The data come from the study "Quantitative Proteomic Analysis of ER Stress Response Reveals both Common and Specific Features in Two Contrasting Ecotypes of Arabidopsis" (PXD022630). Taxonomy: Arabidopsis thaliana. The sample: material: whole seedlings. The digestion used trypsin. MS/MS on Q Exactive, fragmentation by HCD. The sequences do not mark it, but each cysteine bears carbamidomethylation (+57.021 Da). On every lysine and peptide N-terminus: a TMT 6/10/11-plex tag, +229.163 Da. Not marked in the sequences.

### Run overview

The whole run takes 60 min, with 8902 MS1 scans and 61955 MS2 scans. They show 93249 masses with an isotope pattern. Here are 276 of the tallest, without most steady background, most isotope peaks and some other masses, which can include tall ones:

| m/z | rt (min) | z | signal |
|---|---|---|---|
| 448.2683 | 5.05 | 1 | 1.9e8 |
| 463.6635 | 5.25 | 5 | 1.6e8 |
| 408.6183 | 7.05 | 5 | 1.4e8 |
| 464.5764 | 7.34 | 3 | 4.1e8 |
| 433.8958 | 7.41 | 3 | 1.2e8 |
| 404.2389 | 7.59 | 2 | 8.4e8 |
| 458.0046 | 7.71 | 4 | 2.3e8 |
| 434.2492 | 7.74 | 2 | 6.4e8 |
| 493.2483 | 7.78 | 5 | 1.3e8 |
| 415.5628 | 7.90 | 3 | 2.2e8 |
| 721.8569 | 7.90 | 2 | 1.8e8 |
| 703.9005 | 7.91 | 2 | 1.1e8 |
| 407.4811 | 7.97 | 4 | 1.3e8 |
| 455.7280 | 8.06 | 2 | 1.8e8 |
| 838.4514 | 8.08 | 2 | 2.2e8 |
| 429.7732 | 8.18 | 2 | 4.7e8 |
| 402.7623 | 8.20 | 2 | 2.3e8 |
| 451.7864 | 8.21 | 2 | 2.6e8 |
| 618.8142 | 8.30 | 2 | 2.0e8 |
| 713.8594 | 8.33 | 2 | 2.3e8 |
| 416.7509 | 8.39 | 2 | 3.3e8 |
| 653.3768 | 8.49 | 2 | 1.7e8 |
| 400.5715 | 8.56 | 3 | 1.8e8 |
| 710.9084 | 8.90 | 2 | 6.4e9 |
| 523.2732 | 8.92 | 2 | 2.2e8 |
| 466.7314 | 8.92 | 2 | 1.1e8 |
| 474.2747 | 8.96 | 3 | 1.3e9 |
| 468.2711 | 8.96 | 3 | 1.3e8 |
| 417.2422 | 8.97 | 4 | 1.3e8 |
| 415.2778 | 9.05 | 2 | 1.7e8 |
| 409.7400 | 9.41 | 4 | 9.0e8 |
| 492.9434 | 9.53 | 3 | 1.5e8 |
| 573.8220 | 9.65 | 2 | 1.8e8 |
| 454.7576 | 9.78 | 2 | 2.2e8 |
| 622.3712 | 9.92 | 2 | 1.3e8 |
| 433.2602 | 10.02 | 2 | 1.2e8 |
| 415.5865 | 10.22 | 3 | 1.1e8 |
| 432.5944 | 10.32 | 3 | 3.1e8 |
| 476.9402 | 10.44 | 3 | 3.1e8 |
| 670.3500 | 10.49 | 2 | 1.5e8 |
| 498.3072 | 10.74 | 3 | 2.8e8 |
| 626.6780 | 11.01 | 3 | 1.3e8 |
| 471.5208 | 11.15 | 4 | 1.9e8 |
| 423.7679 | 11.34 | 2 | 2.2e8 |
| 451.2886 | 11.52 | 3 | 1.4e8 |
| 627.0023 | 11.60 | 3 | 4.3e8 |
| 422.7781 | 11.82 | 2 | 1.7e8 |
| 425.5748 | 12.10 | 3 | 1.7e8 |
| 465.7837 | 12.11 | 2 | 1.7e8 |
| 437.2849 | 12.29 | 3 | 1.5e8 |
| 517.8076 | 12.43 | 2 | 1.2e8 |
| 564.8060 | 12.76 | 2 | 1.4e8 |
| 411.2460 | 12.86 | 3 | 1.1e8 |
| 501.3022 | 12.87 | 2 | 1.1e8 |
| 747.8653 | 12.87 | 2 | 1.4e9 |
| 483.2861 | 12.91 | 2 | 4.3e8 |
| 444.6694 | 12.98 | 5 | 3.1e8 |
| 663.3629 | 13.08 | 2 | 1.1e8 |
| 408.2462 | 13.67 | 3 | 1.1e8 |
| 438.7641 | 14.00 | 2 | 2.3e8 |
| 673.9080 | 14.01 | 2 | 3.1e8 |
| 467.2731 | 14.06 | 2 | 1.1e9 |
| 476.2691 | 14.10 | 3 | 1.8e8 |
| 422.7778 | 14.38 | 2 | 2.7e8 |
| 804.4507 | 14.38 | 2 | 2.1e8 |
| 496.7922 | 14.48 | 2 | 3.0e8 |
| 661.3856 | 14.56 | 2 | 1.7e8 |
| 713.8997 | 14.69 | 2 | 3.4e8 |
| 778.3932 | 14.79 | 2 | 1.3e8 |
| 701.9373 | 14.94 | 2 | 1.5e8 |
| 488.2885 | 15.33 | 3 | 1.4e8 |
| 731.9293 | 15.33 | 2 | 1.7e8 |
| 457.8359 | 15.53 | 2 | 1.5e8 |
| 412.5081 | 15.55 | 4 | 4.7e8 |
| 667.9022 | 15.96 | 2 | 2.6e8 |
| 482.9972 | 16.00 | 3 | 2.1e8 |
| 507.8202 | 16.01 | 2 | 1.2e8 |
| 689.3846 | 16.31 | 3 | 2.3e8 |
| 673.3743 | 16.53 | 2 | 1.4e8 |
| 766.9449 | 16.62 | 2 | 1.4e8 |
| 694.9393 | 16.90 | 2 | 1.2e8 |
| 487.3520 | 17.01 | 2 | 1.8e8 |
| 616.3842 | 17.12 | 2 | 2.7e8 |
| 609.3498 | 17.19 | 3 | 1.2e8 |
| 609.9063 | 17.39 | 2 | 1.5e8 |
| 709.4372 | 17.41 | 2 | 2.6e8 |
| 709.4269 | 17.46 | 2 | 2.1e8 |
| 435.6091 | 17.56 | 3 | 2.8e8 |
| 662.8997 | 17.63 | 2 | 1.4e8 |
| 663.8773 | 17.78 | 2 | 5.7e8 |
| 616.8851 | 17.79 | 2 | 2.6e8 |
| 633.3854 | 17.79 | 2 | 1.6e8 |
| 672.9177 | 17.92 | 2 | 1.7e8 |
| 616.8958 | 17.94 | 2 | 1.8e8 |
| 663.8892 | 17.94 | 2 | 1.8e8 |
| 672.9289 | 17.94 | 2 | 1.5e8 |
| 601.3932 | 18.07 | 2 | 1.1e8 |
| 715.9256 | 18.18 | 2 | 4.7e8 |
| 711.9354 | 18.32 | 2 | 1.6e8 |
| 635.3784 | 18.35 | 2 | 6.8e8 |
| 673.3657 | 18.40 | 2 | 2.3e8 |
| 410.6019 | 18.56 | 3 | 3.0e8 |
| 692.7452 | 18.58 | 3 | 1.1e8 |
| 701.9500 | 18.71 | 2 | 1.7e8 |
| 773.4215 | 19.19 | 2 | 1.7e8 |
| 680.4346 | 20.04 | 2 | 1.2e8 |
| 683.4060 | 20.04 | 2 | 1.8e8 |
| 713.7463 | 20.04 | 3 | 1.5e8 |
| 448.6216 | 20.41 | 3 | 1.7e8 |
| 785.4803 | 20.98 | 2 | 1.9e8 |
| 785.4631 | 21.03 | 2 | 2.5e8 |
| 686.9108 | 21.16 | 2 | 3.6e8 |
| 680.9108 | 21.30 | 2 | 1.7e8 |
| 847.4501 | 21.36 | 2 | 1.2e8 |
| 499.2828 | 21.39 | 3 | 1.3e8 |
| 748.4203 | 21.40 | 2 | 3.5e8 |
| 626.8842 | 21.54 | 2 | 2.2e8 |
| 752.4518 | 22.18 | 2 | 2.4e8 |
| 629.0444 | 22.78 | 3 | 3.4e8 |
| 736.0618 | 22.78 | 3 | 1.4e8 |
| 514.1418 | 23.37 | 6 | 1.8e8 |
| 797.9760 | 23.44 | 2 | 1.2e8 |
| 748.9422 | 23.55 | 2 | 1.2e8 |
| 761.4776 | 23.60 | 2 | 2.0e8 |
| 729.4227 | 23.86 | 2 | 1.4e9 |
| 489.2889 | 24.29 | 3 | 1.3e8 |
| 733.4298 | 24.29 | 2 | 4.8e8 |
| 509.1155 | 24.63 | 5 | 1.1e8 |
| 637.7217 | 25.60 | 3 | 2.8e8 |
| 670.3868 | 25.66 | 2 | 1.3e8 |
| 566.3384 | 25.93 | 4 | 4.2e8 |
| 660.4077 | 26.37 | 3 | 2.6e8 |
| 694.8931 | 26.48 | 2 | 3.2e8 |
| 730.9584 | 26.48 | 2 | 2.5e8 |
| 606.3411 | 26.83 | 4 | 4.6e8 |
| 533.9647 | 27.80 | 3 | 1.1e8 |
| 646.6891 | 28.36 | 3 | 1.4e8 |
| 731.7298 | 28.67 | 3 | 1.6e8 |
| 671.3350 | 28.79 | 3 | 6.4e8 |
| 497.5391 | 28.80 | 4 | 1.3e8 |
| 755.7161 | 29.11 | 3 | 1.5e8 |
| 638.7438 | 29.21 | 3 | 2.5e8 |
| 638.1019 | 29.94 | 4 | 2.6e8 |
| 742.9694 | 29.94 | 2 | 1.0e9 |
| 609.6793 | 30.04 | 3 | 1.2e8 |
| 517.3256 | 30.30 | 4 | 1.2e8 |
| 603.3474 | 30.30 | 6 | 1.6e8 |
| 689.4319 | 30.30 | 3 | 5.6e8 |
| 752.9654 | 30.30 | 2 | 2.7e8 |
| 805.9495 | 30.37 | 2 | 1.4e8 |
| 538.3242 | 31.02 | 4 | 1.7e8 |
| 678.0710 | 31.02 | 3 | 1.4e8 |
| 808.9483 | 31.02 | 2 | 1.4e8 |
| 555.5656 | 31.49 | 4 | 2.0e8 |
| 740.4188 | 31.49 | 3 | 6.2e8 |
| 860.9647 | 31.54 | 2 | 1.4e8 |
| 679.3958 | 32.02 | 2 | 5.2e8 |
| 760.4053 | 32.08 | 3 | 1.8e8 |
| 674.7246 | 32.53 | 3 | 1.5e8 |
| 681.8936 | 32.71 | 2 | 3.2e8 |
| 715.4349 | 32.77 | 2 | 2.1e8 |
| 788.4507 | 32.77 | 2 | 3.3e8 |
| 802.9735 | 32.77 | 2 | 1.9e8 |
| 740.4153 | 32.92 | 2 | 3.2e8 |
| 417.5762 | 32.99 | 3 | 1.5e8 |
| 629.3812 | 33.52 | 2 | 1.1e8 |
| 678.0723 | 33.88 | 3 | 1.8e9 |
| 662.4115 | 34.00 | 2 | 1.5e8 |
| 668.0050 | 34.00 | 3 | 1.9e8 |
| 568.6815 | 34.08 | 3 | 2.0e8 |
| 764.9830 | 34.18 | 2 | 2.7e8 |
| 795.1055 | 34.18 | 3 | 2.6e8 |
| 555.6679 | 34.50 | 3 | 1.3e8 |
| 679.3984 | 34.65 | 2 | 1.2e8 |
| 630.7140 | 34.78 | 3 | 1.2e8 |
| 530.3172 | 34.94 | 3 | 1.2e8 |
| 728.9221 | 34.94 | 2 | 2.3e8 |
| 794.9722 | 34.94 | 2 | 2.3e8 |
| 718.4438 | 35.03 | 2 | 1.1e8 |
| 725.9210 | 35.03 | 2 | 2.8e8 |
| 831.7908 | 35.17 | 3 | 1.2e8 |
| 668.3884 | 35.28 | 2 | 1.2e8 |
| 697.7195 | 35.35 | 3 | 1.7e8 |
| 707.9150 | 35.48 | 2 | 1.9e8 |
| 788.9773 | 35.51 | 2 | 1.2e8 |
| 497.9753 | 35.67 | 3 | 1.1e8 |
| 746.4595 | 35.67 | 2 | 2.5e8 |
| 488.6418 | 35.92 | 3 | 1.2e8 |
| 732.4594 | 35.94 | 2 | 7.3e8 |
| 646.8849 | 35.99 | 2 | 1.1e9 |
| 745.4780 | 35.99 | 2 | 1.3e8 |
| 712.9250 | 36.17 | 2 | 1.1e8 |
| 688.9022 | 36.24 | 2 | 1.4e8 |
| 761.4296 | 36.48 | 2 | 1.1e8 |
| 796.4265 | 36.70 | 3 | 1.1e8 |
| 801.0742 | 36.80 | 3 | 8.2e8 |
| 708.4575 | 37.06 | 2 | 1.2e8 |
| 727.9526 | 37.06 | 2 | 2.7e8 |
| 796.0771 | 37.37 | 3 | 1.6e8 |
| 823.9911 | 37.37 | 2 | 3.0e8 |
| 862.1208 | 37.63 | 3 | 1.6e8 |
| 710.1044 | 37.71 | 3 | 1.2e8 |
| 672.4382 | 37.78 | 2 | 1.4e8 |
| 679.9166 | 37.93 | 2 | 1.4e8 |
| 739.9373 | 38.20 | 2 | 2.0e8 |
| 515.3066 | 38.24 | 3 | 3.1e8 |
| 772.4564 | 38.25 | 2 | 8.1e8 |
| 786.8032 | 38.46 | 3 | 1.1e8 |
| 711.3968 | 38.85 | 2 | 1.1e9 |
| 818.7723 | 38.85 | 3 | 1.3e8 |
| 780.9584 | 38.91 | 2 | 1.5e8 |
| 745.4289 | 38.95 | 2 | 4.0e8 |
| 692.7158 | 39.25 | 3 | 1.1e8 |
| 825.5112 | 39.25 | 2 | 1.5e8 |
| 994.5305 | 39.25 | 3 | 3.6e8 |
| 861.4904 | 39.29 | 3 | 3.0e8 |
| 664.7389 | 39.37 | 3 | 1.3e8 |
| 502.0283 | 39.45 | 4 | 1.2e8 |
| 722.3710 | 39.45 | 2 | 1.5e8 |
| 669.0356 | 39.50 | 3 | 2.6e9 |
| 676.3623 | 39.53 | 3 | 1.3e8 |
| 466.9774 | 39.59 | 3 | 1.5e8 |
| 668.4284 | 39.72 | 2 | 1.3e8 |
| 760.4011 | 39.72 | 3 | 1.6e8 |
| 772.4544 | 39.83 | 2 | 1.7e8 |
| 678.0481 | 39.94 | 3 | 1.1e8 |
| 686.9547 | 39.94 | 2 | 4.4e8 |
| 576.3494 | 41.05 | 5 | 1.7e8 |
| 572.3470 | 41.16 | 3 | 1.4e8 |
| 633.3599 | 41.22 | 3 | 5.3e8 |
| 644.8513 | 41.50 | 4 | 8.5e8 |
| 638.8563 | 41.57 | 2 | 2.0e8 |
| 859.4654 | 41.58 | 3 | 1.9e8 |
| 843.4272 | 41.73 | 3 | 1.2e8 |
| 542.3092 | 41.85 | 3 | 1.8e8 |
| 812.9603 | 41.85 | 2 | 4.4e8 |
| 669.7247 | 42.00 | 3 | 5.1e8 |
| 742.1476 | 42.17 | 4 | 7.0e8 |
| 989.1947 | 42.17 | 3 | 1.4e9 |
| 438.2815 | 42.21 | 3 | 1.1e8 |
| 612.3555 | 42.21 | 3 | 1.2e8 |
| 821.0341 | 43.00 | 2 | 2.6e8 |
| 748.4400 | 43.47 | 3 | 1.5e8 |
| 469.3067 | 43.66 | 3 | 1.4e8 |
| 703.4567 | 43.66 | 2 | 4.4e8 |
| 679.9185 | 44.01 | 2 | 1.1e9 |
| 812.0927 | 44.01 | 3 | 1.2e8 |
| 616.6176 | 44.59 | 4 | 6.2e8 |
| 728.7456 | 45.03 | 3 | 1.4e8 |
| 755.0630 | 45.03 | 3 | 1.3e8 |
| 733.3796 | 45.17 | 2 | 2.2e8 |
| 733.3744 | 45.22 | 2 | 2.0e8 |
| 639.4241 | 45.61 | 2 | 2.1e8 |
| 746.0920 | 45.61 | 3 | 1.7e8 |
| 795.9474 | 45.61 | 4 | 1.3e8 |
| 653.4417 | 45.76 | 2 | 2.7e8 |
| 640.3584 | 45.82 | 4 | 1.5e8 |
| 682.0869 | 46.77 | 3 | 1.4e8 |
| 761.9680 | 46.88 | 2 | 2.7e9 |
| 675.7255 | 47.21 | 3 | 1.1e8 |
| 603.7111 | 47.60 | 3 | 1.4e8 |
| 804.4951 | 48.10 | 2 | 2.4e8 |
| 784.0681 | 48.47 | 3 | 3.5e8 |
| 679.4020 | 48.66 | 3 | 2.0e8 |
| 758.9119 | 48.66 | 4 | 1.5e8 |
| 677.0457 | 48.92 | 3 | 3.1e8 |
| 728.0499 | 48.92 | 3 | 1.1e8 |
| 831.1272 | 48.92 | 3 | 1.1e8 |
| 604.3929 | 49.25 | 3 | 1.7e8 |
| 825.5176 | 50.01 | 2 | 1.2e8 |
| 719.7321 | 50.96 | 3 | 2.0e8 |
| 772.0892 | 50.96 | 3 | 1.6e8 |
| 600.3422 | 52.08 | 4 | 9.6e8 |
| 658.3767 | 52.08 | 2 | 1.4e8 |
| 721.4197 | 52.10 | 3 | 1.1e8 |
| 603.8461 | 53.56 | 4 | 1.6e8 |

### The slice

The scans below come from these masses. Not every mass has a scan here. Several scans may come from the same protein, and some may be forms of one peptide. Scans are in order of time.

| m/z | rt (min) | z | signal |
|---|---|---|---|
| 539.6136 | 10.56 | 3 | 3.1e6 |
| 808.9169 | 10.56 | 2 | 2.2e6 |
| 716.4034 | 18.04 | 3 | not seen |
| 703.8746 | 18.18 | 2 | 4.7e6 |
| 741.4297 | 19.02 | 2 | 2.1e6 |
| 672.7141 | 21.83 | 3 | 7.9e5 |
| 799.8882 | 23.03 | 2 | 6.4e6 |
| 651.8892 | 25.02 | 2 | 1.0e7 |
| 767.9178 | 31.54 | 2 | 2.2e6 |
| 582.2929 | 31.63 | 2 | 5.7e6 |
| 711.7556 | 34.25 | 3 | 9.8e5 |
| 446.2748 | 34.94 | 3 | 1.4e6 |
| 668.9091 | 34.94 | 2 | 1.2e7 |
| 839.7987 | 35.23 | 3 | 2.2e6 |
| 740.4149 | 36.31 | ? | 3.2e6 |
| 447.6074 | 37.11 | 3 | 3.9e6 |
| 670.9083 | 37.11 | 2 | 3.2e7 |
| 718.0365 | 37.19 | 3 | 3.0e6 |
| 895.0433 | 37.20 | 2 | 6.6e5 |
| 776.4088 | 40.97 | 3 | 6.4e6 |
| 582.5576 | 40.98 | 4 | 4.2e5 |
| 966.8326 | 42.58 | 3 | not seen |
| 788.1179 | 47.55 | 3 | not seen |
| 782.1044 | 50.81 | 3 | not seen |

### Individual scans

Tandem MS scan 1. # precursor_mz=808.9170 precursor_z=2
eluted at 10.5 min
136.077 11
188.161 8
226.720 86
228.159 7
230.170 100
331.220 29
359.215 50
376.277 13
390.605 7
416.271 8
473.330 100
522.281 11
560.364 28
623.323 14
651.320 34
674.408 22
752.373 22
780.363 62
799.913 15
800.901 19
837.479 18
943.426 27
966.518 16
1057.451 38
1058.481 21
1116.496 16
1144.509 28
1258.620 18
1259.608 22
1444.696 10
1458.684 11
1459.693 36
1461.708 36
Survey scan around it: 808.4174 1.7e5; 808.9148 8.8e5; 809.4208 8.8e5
Peptide: EYEEYNSPK (prob. 90%)
Source protein: Light-regulated protein 1, chloroplastic (LIR1, Q96500)
Explained peaks:
473.330,y2
230.170,whole tag
780.363,b4
359.215,b1
651.320,b3
331.220,a1
1144.509,b7
560.364,y3
943.426,b5
1259.608,y8 isotope
674.408,y4
752.373,a4
1258.620,y8
837.479,y5
966.518,y6
1116.496,a7
799.913,prec-H2O++
623.323,a3
376.277,y1
136.077,Y immonium
522.281,b2

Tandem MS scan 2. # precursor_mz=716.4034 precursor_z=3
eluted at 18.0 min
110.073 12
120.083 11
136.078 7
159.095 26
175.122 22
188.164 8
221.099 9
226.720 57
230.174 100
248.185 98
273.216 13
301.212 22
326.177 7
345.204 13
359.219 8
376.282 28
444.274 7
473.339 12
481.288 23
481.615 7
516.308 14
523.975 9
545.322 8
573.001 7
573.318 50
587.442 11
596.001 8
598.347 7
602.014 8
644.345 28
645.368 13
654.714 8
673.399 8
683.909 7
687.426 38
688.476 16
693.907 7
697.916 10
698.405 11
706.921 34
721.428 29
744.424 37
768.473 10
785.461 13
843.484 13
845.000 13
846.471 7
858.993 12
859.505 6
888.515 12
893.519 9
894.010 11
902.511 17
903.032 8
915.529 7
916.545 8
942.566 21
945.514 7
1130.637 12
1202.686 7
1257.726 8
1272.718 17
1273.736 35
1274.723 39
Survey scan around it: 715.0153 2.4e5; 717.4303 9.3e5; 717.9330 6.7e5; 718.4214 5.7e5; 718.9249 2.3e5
Peptide: none found

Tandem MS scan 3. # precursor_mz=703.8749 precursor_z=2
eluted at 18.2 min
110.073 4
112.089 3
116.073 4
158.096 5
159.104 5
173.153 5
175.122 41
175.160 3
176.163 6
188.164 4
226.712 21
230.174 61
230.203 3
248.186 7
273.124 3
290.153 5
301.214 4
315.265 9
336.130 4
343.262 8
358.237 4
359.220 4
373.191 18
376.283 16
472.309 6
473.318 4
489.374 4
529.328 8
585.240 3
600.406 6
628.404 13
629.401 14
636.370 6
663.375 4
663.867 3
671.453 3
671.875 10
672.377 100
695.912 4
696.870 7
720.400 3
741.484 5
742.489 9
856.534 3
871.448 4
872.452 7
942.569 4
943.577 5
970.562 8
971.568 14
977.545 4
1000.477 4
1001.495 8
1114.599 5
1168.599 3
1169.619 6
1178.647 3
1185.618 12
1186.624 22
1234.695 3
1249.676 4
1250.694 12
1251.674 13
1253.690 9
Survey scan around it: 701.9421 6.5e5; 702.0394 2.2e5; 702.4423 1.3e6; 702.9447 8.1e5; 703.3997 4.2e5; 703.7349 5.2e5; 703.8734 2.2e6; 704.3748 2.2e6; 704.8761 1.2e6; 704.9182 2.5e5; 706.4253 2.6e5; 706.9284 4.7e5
Peptide: LEGVINDM[+15.9949]DR (prob. 99%)
Source protein: Eukaryotic translation initiation factor 3 subunit L (Q8H152)
Explained peaks:
230.174,whole tag
175.122,y1
373.191,y3-CH4SO
628.404,b4
671.875,prec-CH4SO++
315.265,a1
343.262,b1
970.562,b7
529.328,b3
472.309,b2
600.406,a4
290.153,y2
158.096,y1-NH3
741.484,b5
473.318,b2 isotope
871.448,y8-CH4SO
942.569,a7
273.124,y2-NH3
112.089,R-NH3 immonium

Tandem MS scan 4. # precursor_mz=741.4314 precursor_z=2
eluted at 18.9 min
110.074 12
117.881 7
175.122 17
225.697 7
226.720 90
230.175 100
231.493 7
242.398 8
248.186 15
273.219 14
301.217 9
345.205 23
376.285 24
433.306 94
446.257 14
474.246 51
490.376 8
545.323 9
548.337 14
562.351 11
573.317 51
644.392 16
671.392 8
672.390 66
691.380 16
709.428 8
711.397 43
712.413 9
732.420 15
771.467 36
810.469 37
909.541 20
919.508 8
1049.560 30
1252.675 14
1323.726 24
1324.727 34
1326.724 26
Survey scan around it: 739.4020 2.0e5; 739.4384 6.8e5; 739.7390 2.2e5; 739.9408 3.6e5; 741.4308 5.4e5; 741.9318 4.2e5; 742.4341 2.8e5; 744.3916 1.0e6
Peptide: DEVVVYDGK (prob. 99%)
Source protein: Thiosulfate/3-mercaptopyruvate sulfurtransferase 1, mitochondrial (STR1, O64530)
Explained peaks:
230.175,whole tag
433.306,y2
672.390,b4
573.317,b3
474.246,b2
711.397,y4
810.469,y5
771.467,b5
1049.560,b7
376.285,y1
345.205,b1
909.541,y6
644.392,a4
732.420,prec-H2O++
446.257,a2
548.337,y3
545.323,a3
712.413,y4 isotope

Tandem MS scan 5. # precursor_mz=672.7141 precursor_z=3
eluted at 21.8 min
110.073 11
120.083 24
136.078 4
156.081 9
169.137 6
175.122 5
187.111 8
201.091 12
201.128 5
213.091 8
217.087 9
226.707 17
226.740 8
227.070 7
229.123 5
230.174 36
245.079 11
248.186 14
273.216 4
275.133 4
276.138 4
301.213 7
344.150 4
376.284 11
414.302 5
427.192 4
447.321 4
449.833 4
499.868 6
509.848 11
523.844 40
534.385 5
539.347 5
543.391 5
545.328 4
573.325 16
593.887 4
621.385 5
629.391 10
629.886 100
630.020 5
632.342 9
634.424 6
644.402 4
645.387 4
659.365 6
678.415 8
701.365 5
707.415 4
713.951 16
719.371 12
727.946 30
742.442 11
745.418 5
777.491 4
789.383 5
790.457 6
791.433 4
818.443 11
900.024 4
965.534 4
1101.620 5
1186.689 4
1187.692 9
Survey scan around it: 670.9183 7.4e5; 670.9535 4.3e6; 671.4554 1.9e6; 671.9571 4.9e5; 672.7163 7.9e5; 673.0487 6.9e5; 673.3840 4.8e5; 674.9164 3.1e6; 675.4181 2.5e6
Peptide: ALSTSKPDPVVEDQA as its M+1 isotope (prob. 70%) or ALSTSKPDPVVEDQ[+0.9840]A (prob. 25%)
The 1 Da shift has two readings: isotope or deamidation.
Source protein: Small ribosomal subunit protein uS5x (RPS2C, P49688)
Explained peaks, taking the likeliest candidate:
629.886,b8++
523.844,b6++
230.174,whole tag
727.946,b10++
201.091,y2-NH3
678.415,b9++
301.213,b1
414.302,b2
344.150,internal-VED
777.491,b11++
273.216,a1

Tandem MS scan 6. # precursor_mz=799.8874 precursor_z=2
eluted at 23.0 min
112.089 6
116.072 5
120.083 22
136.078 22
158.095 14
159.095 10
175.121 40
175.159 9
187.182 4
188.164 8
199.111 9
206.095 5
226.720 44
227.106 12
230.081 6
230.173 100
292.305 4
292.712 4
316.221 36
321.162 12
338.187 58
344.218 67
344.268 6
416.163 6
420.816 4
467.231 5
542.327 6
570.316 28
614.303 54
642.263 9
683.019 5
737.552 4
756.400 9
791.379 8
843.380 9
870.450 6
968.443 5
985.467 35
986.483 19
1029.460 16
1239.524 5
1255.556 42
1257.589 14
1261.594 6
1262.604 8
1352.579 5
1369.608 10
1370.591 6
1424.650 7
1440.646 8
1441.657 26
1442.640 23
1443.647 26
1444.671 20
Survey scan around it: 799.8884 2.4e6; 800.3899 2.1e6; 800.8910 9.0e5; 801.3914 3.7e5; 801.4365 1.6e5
Peptide: NPEWNDFEYR (prob. 99%)
Source protein: NAD(P)H-quinone oxidoreductase subunit H, chloroplastic (ndhH, P56753)
Explained peaks:
230.173,whole tag
344.218,b1
338.187,y2
614.303,y4
1255.556,y9
175.121,y1
316.221,a1
985.467,b6
570.316,b3
136.078,Y immonium
120.083,F immonium
986.483,b6 isotope
1029.460,y7
158.095,y1-NH3
227.106,internal-PE
321.162,y2-NH3
159.095,W immonium
199.111,internal-PE-CO
642.263,internal-PEWND
756.400,b4
843.380,y6
791.379,prec-NH3++
1262.604,b8 isotope
1424.650,b9
230.081,internal-ND
1261.594,b8
542.327,a3
416.163,internal-WND
112.089,R-NH3 immonium
870.450,b5
968.443,b6-NH3
467.231,y3

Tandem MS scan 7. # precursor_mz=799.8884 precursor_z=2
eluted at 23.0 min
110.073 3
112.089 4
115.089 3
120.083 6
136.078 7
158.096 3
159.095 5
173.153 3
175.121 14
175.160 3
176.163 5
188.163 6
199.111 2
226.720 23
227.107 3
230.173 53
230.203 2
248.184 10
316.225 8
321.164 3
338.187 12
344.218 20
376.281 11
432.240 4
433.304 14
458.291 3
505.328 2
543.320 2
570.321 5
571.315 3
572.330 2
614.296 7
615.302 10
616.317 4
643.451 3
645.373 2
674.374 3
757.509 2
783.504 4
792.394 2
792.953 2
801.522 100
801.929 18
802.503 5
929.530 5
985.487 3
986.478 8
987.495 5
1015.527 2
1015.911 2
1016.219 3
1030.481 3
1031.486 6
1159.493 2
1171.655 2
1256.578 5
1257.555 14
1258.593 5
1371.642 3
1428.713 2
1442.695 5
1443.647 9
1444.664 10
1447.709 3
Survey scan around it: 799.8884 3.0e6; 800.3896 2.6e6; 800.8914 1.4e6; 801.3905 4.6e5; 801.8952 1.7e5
Same precursor as scan 6 and at about the same time. The peaks in common include scan 6's b1, b3, b6, y1, y2 and y4.
Peptide: NPEWNDFEYR (prob. 99%)
Source protein: NAD(P)H-quinone oxidoreductase subunit H, chloroplastic (ndhH, P56753)
Explained peaks:
230.173,whole tag
344.218,b1
175.121,y1
338.187,y2
316.225,a1
136.078,Y immonium
614.296,y4
120.083,F immonium
570.321,b3
159.095,W immonium
112.089,R-NH3 immonium
321.164,y2-NH3
158.096,y1-NH3
571.315,b3 isotope
985.487,b6

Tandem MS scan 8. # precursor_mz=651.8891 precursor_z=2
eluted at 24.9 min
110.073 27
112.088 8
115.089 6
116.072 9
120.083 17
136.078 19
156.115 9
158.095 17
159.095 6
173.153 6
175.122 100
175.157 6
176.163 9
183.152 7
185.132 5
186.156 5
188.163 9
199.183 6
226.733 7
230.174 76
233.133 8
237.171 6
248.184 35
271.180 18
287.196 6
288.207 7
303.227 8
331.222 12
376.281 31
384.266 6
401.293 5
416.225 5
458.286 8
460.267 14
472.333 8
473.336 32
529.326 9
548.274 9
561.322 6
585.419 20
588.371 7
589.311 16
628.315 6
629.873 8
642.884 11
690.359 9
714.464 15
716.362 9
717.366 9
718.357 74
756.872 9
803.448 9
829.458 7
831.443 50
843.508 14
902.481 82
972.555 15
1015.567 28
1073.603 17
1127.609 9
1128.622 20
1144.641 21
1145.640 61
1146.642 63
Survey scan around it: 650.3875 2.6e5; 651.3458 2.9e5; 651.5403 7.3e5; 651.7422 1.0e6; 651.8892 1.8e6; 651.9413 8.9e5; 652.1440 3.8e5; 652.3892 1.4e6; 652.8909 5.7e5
Peptide: TEEEIALLR (prob. 99%)
Source protein: Eukaryotic translation initiation factor 3 subunit L (Q8H152)
Explained peaks:
175.122,y1
902.481,b6
230.174,whole tag
718.357,b4
831.443,b5
1015.567,b7
585.419,y5
271.180,y2-NH3
158.095,y1-NH3
589.311,b3
972.555,y8
714.464,y6
843.508,y7
460.267,b2
331.222,b1
642.884,prec-H2O++
803.448,a5
690.359,a4
112.088,R-NH3 immonium
472.333,y4
303.227,a1
288.207,y2
561.322,a3
384.266,y3-NH3
185.132,internal-IA
401.293,y3

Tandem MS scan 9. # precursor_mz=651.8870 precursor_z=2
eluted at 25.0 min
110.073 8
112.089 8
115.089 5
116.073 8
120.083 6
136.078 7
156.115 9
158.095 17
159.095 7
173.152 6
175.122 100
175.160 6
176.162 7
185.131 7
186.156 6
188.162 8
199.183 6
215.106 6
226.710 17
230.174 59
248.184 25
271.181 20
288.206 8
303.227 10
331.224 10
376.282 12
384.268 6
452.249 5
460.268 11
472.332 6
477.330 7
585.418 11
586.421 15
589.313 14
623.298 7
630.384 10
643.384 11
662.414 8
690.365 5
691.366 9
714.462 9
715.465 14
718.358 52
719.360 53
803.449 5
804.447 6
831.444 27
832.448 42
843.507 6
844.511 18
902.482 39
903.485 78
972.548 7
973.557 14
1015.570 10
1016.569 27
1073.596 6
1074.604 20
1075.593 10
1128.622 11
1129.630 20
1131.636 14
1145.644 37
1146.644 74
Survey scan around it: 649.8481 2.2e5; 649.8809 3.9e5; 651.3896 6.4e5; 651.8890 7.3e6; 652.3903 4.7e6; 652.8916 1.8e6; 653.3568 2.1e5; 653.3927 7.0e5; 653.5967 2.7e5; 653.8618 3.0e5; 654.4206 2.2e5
Same precursor as scan 8 and at about the same time. The peaks in common include scan 8's b7, y1, y2, y4, y5, y6, y7 and y8.
Peptide: TEEEIALLR (prob. 99%)
Source protein: Eukaryotic translation initiation factor 3 subunit L (Q8H152)
Explained peaks:
175.122,y1
230.174,whole tag
718.358,b4
902.482,b6
831.444,b5
271.181,y2-NH3
158.095,y1-NH3
589.313,b3
585.418,y5
460.268,b2
303.227,a1
331.224,b1
1015.570,b7
714.462,y6
288.206,y2
112.089,R-NH3 immonium
972.548,y8
843.507,y7
472.332,y4
384.268,y3-NH3
690.365,a4
803.449,a5

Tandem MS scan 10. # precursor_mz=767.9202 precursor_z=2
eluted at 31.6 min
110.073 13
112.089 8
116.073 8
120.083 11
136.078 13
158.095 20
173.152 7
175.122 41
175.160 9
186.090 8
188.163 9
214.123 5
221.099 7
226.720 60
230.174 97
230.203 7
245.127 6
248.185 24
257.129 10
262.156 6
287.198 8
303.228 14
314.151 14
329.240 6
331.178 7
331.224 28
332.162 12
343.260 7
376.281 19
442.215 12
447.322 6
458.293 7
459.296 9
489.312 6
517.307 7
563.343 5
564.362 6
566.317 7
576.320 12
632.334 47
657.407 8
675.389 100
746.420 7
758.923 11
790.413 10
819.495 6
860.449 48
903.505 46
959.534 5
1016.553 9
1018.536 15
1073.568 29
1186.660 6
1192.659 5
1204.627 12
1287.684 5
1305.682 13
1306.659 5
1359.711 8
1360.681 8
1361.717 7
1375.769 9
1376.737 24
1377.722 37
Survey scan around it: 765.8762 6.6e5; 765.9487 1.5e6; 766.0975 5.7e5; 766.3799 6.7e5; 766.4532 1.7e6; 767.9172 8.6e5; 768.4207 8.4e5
Peptide: TWDLDVGGLSSR (prob. 99%)
Source protein: DUF7705 domain-containing protein (At2g47010, A0A654F3W9)
Explained peaks:
675.389,y7
230.174,whole tag
860.449,b5
632.334,b3
903.505,y9
175.122,y1
1073.568,b8
331.224,b1
158.095,y1-NH3
1018.536,y10
303.228,a1
332.162,y3-NH3
1204.627,y11
576.320,y6
758.923,prec-H2O++
790.413,y8
1016.553,b7
112.089,R-NH3 immonium
331.178,y3-H2O
517.307,b2
262.156,y2
1186.660,b9
489.312,a2
245.127,y2-NH3
214.123,internal-VGG

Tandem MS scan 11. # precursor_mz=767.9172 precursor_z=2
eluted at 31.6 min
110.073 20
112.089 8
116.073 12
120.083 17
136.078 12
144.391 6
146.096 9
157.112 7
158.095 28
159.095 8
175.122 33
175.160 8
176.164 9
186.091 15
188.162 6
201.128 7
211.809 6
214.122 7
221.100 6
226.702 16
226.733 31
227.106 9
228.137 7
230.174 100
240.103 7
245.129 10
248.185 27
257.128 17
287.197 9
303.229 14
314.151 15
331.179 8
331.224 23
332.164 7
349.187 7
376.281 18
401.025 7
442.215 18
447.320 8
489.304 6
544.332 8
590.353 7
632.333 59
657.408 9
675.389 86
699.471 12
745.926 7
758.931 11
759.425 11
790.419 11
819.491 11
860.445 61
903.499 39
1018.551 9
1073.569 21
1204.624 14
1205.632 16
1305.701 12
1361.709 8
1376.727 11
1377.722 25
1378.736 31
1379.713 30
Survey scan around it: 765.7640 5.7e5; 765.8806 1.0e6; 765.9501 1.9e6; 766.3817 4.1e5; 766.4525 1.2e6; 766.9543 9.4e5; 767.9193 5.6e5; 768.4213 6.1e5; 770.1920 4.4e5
The same precursor as scan 10 and at about the same time. Shared peaks include that scan's b5, b8, y1, y7, y8, y9, y10 and y11.
Peptide: TWDLDVGGLSSR (prob. 99%)
Source protein: DUF7705 domain-containing protein (At2g47010, A0A654F3W9)
Explained peaks:
230.174,whole tag
675.389,y7
860.445,b5
632.333,b3
903.499,y9
175.122,y1
158.095,y1-NH3
331.224,b1
1073.569,b8
1205.632,y11 isotope
303.229,a1
1204.624,y11
790.419,y8
759.425,prec-H2O++ isotope
758.931,prec-H2O++
245.129,y2-NH3
1018.551,y10
159.095,W immonium
112.089,R-NH3 immonium
331.179,y3-H2O
349.187,y3
214.122,internal-VGG
332.164,y3-NH3
228.137,internal-GGL
157.112,y1-H2O
201.128,internal-LS
489.304,a2

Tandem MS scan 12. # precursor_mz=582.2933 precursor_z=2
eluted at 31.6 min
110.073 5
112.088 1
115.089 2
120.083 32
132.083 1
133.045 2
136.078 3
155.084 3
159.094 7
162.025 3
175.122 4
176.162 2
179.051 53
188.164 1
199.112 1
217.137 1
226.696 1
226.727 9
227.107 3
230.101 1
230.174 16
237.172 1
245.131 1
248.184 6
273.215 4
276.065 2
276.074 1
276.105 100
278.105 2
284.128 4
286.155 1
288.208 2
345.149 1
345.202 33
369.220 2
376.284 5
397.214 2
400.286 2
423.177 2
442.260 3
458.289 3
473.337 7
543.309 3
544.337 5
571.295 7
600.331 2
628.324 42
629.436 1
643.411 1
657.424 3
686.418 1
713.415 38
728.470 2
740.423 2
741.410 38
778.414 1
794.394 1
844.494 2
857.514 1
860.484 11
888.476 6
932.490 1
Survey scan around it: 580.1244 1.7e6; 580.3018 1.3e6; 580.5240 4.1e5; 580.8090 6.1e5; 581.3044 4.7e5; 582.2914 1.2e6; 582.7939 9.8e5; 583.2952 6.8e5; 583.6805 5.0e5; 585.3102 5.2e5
Peptide: no peptide assigned

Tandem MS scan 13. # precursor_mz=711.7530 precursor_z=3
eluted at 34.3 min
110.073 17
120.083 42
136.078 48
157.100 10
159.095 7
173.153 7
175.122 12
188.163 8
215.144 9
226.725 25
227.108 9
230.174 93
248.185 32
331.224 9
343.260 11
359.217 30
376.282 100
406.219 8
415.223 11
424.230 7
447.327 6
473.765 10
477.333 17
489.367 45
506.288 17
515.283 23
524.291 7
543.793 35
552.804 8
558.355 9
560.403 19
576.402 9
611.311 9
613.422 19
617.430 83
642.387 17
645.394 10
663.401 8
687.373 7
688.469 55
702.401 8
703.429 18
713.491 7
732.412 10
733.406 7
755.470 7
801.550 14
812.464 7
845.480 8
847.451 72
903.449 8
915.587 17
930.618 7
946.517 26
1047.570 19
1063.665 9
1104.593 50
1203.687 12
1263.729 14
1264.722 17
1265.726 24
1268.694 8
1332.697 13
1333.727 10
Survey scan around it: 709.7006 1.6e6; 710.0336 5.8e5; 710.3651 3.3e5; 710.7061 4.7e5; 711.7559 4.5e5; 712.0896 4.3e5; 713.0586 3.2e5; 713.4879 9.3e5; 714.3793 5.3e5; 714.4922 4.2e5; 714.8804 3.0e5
Peptide: INTSSDVTGVEIAGALK (prob. 99%)
Source protein: Glycerol-3-phosphate dehydrogenase [NAD(+)] 2, chloroplastic (GLY1, Q949Q0)
Explained peaks:
376.282,y1
230.174,whole tag
617.430,y4
847.451,b6
688.469,y5
1104.593,b9
489.367,y2
946.517,b7
1047.570,b8
560.403,y3
801.550,y6
1332.697,b11
343.260,b1
157.100,internal-GV
645.394,b4
732.412,b5
558.355,b3
733.406,b5 isotope

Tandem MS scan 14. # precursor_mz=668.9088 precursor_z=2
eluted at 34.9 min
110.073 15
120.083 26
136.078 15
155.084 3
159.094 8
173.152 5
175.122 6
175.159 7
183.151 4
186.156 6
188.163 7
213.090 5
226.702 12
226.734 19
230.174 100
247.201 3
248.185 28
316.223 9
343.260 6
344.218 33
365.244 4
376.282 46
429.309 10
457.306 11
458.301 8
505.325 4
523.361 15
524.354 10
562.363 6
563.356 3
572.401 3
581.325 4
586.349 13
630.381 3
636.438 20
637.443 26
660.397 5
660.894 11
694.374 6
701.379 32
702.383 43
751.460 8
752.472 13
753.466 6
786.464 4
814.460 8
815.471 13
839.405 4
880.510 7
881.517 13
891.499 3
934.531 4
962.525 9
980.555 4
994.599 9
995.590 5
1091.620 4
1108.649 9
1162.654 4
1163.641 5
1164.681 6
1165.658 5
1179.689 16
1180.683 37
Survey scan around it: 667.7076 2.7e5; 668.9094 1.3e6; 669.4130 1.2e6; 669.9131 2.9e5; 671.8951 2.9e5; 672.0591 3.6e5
Peptide: NIEDLFK (prob. 99%)
Source protein: Inositol phosphorylceramide glucuronosyltransferase 1 (IPUT1, Q8GWB7)
Explained peaks:
230.174,whole tag
376.282,y1
344.218,b1
701.379,b4
120.083,F immonium
636.438,y3
523.361,y2
586.349,b3
457.306,b2
429.309,a2
316.223,a1
814.460,b5
751.460,y4
880.510,y5
660.397,prec-NH3++
786.464,a5

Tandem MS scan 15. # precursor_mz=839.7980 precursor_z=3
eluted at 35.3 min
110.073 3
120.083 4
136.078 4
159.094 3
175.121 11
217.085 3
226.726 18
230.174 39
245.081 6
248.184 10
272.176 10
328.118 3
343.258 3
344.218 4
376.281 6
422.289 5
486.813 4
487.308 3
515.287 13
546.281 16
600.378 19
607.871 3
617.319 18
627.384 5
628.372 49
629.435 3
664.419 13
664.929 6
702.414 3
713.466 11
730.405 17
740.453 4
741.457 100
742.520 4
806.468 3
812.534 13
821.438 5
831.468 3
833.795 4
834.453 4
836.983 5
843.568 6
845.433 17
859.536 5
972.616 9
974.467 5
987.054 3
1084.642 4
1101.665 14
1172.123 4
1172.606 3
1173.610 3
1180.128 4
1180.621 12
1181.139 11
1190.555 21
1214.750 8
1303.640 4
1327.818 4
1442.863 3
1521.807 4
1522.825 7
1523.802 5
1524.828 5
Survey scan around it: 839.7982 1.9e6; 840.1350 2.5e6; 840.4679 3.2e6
Peptide: NSDAIDETDLLEETLKPR (prob. 99%)
Source protein: Alpha/beta-Hydrolases superfamily protein (AXX17_At3g36880, A0A178VKX7)
Explained peaks:
230.174,whole tag
1190.555,b9
617.319,b4
730.405,b5
845.433,b6
546.281,b3
1101.665,y7
664.419,y9++
175.121,y1
272.176,y2
972.616,y6
1214.750,y8
843.568,y5
664.929,y9++ isotope
836.983,y12++
974.467,b7
422.289,y5++
833.795,prec-H2O+++
344.218,b1
486.813,y6++
1172.123,b17++
1327.818,y9
742.520,y4
1084.642,y7-NH3
1303.640,b10
487.308,y6++ isotope
702.414,a5
607.871,y8++
1172.606,b17++ isotope
1442.863,y10
629.435,y3

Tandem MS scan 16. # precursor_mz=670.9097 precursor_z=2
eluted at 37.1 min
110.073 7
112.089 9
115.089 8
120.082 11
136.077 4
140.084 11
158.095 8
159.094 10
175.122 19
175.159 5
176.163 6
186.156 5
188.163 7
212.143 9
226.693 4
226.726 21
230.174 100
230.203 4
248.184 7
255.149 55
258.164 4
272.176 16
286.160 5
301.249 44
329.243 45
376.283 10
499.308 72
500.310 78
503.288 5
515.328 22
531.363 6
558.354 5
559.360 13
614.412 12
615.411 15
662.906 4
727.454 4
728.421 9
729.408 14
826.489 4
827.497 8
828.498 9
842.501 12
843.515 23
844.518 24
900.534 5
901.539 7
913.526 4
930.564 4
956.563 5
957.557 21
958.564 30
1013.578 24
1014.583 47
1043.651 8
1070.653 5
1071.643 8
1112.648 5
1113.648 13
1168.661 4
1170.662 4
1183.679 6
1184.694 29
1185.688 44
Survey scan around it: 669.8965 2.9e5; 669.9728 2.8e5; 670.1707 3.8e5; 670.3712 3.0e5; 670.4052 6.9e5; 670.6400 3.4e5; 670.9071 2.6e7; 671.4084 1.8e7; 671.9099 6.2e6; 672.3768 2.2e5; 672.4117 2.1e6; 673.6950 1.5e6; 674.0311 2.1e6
Peptide: VWVLDGGLPR (prob. 99%)
Source protein: Thiosulfate/3-mercaptopyruvate sulfurtransferase 1, mitochondrial (STR1, O64530)
Explained peaks:
230.174,whole tag
499.308,y5
255.149,y2-NH3
329.243,b1
301.249,a1
515.328,b2
175.122,y1
272.176,y2
842.501,b5
159.094,W immonium
112.089,R-NH3 immonium
158.095,y1-NH3
956.563,b7
826.489,y8

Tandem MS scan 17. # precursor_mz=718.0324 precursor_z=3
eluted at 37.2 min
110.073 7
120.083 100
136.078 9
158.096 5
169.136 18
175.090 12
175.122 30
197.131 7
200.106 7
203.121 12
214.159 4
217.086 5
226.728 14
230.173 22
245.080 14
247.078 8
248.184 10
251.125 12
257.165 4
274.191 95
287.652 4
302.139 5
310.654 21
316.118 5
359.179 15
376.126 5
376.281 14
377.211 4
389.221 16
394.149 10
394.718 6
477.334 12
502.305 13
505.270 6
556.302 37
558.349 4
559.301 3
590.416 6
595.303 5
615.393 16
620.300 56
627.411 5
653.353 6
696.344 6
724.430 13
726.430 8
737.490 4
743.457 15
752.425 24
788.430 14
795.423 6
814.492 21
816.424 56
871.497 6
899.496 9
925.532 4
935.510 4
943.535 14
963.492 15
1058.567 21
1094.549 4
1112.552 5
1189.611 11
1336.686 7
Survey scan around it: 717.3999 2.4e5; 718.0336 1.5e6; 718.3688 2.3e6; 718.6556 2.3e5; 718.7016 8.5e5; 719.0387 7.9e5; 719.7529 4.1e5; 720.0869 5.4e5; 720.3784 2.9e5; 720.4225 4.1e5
Peptide: M[+15.9949]QDPVFMDEAQLIDVR (prob. 99%)
Source protein: Rhodanese-like/PpiC domain-containing protein 12, chloroplastic (At5g19370, Q93WI0)
Explained peaks:
120.083,F immonium
274.191,y2
816.424,b5
620.300,b3
556.302,b3-CH4SO
175.122,y1
752.425,b5-CH4SO
230.173,whole tag
814.492,y7
1058.567,y9
169.136,internal-PV-CO
615.393,y5
389.221,y3
743.457,y6
963.492,b6
245.080,internal-DE
788.430,a5
943.535,y8
502.305,y4
1189.611,y10
394.149,internal-FMD
899.496,b6-CH4SO
247.078,internal-MD
726.430,y6-NH3
200.106,internal-AQ
1336.686,y11
197.131,internal-PV
653.353,b4-CH4SO
505.270,b2
316.118,internal-DEA
595.303,y10++
217.086,internal-DE-CO
158.096,y1-NH3
376.126,internal-MDE
935.510,a6
925.532,y8-H2O
377.211,b1
1094.549,b7
257.165,y2-NH3

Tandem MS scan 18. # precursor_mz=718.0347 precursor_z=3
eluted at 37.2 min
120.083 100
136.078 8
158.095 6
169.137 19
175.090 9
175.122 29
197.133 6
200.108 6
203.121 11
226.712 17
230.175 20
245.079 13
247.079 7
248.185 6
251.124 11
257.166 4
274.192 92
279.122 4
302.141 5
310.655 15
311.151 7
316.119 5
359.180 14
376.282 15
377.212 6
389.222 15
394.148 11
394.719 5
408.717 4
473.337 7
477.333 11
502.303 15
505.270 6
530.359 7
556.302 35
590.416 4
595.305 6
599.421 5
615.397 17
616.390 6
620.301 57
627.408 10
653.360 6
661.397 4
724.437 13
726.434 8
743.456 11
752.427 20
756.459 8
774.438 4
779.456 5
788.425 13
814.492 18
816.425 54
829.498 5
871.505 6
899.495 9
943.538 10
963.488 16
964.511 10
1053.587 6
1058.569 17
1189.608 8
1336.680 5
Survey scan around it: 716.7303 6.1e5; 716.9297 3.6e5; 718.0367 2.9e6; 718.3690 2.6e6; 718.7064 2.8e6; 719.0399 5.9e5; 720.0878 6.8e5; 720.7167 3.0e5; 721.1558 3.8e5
The same precursor as scan 17 and at about the same time. The peaks in common include that scan's y5, y6, y7, y8, y9, y10, y10++ and y11.
Peptide: M[+15.9949]QDPVFMDEAQLIDVR (prob. 99%)
Source protein: Rhodanese-like/PpiC domain-containing protein 12, chloroplastic (At5g19370, Q93WI0)
Explained peaks:
120.083,F immonium
274.192,y2
620.301,b3
816.425,b5
556.302,b3-CH4SO
175.122,y1
752.427,b5-CH4SO
230.175,whole tag
169.137,internal-PV-CO
814.492,y7
615.397,y5
1058.569,y9
963.488,b6
389.222,y3
502.303,y4
245.079,internal-DE
788.425,a5
743.456,y6
251.124,internal-FM-CO
394.148,internal-FMD
943.538,y8
899.495,b6-CH4SO
726.434,y6-NH3
1189.608,y10
247.079,internal-MD
158.095,y1-NH3
653.360,b4-CH4SO
200.108,internal-AQ
505.270,b2
377.212,b1
616.390,y5 isotope
197.133,internal-PV
595.305,y10++
1336.680,y11
316.119,internal-DEA
257.166,y2-NH3
279.122,internal-FM

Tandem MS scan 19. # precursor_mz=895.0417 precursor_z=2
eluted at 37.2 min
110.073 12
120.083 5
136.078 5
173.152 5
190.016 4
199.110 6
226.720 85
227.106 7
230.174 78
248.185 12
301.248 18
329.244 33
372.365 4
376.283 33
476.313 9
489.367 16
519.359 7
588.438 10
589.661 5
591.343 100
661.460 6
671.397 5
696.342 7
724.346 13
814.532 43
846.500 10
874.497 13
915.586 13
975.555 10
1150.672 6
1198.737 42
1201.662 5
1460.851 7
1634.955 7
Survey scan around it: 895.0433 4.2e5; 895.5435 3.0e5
Peptide: VFDPSVTPEVLK (prob. 99%)
Source protein: Inositol phosphorylceramide glucuronosyltransferase 1 (IPUT1, Q8GWB7)
Explained peaks:
591.343,b3
230.174,whole tag
814.532,y5
1198.737,y9
376.283,y1
329.244,b1
301.248,a1
489.367,y2
915.586,y6
874.497,b6
846.500,a6
975.555,b7
588.438,y3
476.313,b2
227.106,internal-PE
1460.851,y11
199.110,internal-TP
120.083,F immonium
1201.662,b9

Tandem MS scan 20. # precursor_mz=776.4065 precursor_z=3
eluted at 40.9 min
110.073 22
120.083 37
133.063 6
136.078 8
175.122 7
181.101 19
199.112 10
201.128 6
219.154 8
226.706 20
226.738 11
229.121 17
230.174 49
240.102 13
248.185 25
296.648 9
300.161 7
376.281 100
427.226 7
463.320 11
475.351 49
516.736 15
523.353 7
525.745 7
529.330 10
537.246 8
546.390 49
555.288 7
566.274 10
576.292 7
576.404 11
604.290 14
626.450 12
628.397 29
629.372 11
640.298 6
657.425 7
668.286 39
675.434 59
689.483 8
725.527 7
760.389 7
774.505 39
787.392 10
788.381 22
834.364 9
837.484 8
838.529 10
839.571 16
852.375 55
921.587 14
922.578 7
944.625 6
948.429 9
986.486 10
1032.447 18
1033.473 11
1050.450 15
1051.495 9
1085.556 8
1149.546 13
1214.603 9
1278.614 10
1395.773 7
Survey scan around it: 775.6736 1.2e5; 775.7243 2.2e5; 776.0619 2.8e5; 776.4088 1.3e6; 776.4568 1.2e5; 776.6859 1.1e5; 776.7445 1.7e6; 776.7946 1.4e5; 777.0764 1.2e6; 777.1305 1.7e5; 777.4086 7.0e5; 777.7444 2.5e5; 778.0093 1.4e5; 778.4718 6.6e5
Peptide: M[+15.9949]CMPSPTVEQFVEAVK (prob. 90%) or MCM[+15.9949]PSPTVEQFVEAVK (prob. 10%)
Localization is not certain.
Source protein: Branched-chain-amino-acid aminotransferase 5, chloroplastic (BCAT5, Q9FYA6)
Explained peaks, taking the likeliest candidate:
376.281,y1
675.434,y4
852.375,b5
230.174,whole tag
546.390,y3
475.351,y2
774.505,y5
668.286,b3
120.083,F immonium
788.381,b5-CH4SO
181.101,internal-PT-H2O
229.121,internal-VE
604.290,b3-CH4SO
1149.546,b8
986.486,b7-CH4SO
199.112,internal-PT
1214.603,b9-CH4SO
834.364,b5-H2O
537.246,b2
1085.556,b8-CH4SO
657.425,y4-H2O
427.226,internal-PTVE
555.288,internal-PTVEQ
300.161,internal-VEA
640.298,a3
201.128,internal-TV

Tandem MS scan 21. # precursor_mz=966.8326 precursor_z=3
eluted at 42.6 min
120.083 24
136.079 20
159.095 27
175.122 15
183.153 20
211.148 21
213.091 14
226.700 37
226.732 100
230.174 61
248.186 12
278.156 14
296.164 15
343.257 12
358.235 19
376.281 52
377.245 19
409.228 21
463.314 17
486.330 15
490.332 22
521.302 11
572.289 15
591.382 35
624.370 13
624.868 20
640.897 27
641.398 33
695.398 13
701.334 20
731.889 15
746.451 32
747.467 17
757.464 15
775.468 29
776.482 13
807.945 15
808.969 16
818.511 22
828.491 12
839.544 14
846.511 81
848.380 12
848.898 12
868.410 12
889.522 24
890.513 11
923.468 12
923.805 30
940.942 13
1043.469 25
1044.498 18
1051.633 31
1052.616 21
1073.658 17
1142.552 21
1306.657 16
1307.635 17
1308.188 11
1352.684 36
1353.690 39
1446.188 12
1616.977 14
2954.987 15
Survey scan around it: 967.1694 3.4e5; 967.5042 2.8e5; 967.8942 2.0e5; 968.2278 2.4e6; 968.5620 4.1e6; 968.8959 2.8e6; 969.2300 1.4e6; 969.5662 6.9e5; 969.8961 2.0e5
Peptide: FITPSAPPTFEEPLVNYNQDAYR (prob. 90%)
Source protein: Eukaryotic translation initiation factor 3 subunit L (Q8H152)
Explained peaks:
846.511,b6
230.174,whole tag
1353.690,y11 isotope
1352.684,y11
591.382,b3
775.468,b5
1043.469,y8
120.083,F immonium
818.511,a6
490.332,b2
409.228,y3
1142.552,y9
136.079,Y immonium
701.334,internal-PPTFEE
377.245,b1
747.467,a5
757.464,b5-H2O
175.122,y1
296.164,internal-PPT
572.289,internal-PPTFE
278.156,internal-PPT-H2O
776.482,b5 isotope
828.491,b6-H2O

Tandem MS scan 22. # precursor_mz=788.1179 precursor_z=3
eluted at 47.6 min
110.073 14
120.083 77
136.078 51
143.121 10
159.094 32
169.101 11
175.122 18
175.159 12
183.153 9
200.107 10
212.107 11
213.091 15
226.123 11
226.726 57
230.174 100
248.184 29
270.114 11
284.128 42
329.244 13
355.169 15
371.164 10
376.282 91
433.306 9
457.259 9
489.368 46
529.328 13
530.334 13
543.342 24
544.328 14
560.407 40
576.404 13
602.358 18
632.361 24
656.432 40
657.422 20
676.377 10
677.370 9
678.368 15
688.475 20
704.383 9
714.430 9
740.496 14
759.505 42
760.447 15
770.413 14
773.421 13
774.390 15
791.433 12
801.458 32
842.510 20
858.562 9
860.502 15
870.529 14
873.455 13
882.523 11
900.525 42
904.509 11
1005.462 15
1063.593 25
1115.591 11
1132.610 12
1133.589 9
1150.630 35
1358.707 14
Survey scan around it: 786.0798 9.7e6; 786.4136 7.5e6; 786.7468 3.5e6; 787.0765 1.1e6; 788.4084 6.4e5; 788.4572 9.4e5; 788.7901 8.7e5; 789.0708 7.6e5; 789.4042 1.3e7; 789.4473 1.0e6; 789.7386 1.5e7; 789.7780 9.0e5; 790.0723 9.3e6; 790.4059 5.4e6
Peptide: WQIGSVYSPADAVAQALK (prob. 90%) or WQIGSVYSPADAVAQAIK (prob. 10%)
Mass alone cannot separate the I and L versions.
Source protein: Alpha/beta-Hydrolases superfamily protein (AXX17_At3g36880, A0A178VKX7)
Explained peaks, taking the likeliest candidate:
230.174,whole tag
376.282,y1
136.078,Y immonium
489.368,y2
284.128,internal-PAD
900.525,b6
759.505,y5
560.407,y3
1150.630,b8
159.094,W immonium
801.458,b5
1063.593,b7
688.475,y4
355.169,internal-PADA
1132.610,b8-H2O
882.523,b6-H2O
371.164,internal-SPAD
1133.589,b8-NH3
714.430,b4

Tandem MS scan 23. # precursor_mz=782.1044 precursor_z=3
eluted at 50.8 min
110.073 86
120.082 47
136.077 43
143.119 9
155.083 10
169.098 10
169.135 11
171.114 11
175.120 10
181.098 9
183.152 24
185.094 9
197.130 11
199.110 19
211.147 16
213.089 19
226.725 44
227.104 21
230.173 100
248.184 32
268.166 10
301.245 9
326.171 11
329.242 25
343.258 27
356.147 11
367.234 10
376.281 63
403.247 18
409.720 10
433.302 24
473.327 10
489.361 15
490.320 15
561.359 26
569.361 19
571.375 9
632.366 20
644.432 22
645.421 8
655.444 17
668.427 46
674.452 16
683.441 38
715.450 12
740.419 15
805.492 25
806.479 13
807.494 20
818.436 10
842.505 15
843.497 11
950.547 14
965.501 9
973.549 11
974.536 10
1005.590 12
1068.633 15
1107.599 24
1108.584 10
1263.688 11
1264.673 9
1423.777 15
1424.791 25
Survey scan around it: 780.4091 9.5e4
Peptide: LSTLYNADVGLYMLANK (prob. 90%)
Source protein: Inositol phosphorylceramide glucuronosyltransferase 1 (IPUT1, Q8GWB7)
Explained peaks:
230.173,whole tag
376.281,y1
136.077,Y immonium
343.258,b1
561.359,y3
1424.791,y11 isotope
805.492,y5
1107.599,b8
644.432,b4
807.494,b5
403.247,y5++
674.452,y4
490.320,y2
1423.777,y11
1263.688,b10
1264.673,b10 isotope

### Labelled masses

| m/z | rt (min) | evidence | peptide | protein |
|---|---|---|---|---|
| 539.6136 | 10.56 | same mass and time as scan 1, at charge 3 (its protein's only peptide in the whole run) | EYEEYNSPK | LIR1 (rests on one peptide) |
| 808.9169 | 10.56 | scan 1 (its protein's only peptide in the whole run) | EYEEYNSPK | LIR1 (rests on one peptide) |
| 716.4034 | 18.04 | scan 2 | unknown | - |
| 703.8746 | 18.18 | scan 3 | LEGVINDM[+15.9949]DR | Eukaryotic translation initiation factor 3 subunit L (Q8H152) |
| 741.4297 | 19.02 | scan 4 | DEVVVYDGK | STR1 |
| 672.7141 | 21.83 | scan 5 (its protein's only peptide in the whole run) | ALSTSKPDPVVEDQA as its M+1 isotope (uncertain) | RPS2C (rests on one peptide) |
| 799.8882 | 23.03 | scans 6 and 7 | NPEWNDFEYR | ndhH |
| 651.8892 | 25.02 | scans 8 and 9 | TEEEIALLR | Eukaryotic translation initiation factor 3 subunit L (Q8H152) |
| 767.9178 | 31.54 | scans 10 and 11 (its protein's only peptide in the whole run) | TWDLDVGGLSSR | DUF7705 domain-containing protein (A0A654F3W9) (rests on one peptide) |
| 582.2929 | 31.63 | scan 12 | unknown | - |
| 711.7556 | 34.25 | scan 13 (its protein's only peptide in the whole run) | INTSSDVTGVEIAGALK | GLY1 (rests on one peptide) |
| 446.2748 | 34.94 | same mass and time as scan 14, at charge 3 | NIEDLFK | IPUT1 |
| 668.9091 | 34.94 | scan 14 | NIEDLFK | IPUT1 |
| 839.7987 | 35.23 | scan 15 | NSDAIDETDLLEETLKPR | Alpha/beta-Hydrolases superfamily protein (A0A178VKX7) |
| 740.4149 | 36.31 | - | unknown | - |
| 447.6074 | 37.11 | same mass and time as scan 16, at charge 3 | VWVLDGGLPR | STR1 |
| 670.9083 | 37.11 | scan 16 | VWVLDGGLPR | STR1 |
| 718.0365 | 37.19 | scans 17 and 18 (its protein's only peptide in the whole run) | M[+15.9949]QDPVFMDEAQLIDVR | At5g19370 (rests on one peptide) |
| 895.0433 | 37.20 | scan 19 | VFDPSVTPEVLK | IPUT1 |
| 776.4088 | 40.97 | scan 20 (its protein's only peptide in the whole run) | M[+15.9949]CMPSPTVEQFVEAVK (site uncertain) | BCAT5 (rests on one peptide) |
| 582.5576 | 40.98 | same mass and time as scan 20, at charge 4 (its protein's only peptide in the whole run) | M[+15.9949]CMPSPTVEQFVEAVK (site uncertain) | BCAT5 (rests on one peptide) |
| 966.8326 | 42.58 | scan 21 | FITPSAPPTFEEPLVNYNQDAYR | Eukaryotic translation initiation factor 3 subunit L (Q8H152) |
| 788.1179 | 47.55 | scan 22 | WQIGSVYSPADAVAQALK | Alpha/beta-Hydrolases superfamily protein (A0A178VKX7) |
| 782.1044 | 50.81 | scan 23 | LSTLYNADVGLYMLANK | IPUT1 |

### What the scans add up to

- Scans 3, 8, 9 and 21: 3 peptides of Eukaryotic translation initiation factor 3 subunit L (Q8H152). These scans cover residues 159-167, 377-399 and 501-510 of its 514 residues.
- Scans 4 and 16: 2 peptides of Thiosulfate/3-mercaptopyruvate sulfurtransferase 1, mitochondrial (STR1, O64530). These scans cover residues 161-169 and 189-198 of its 379 residues.
- Scans 14, 19 and 23: 3 peptides of Inositol phosphorylceramide glucuronosyltransferase 1 (IPUT1, Q8GWB7). These scans cover residues 132-138, 199-210 and 220-236 of its 537 residues.
- Scans 15 and 22: 2 peptides of Alpha/beta-Hydrolases superfamily protein (AXX17_At3g36880, A0A178VKX7). These scans cover residues 289-306 and 333-350 of its 373 residues.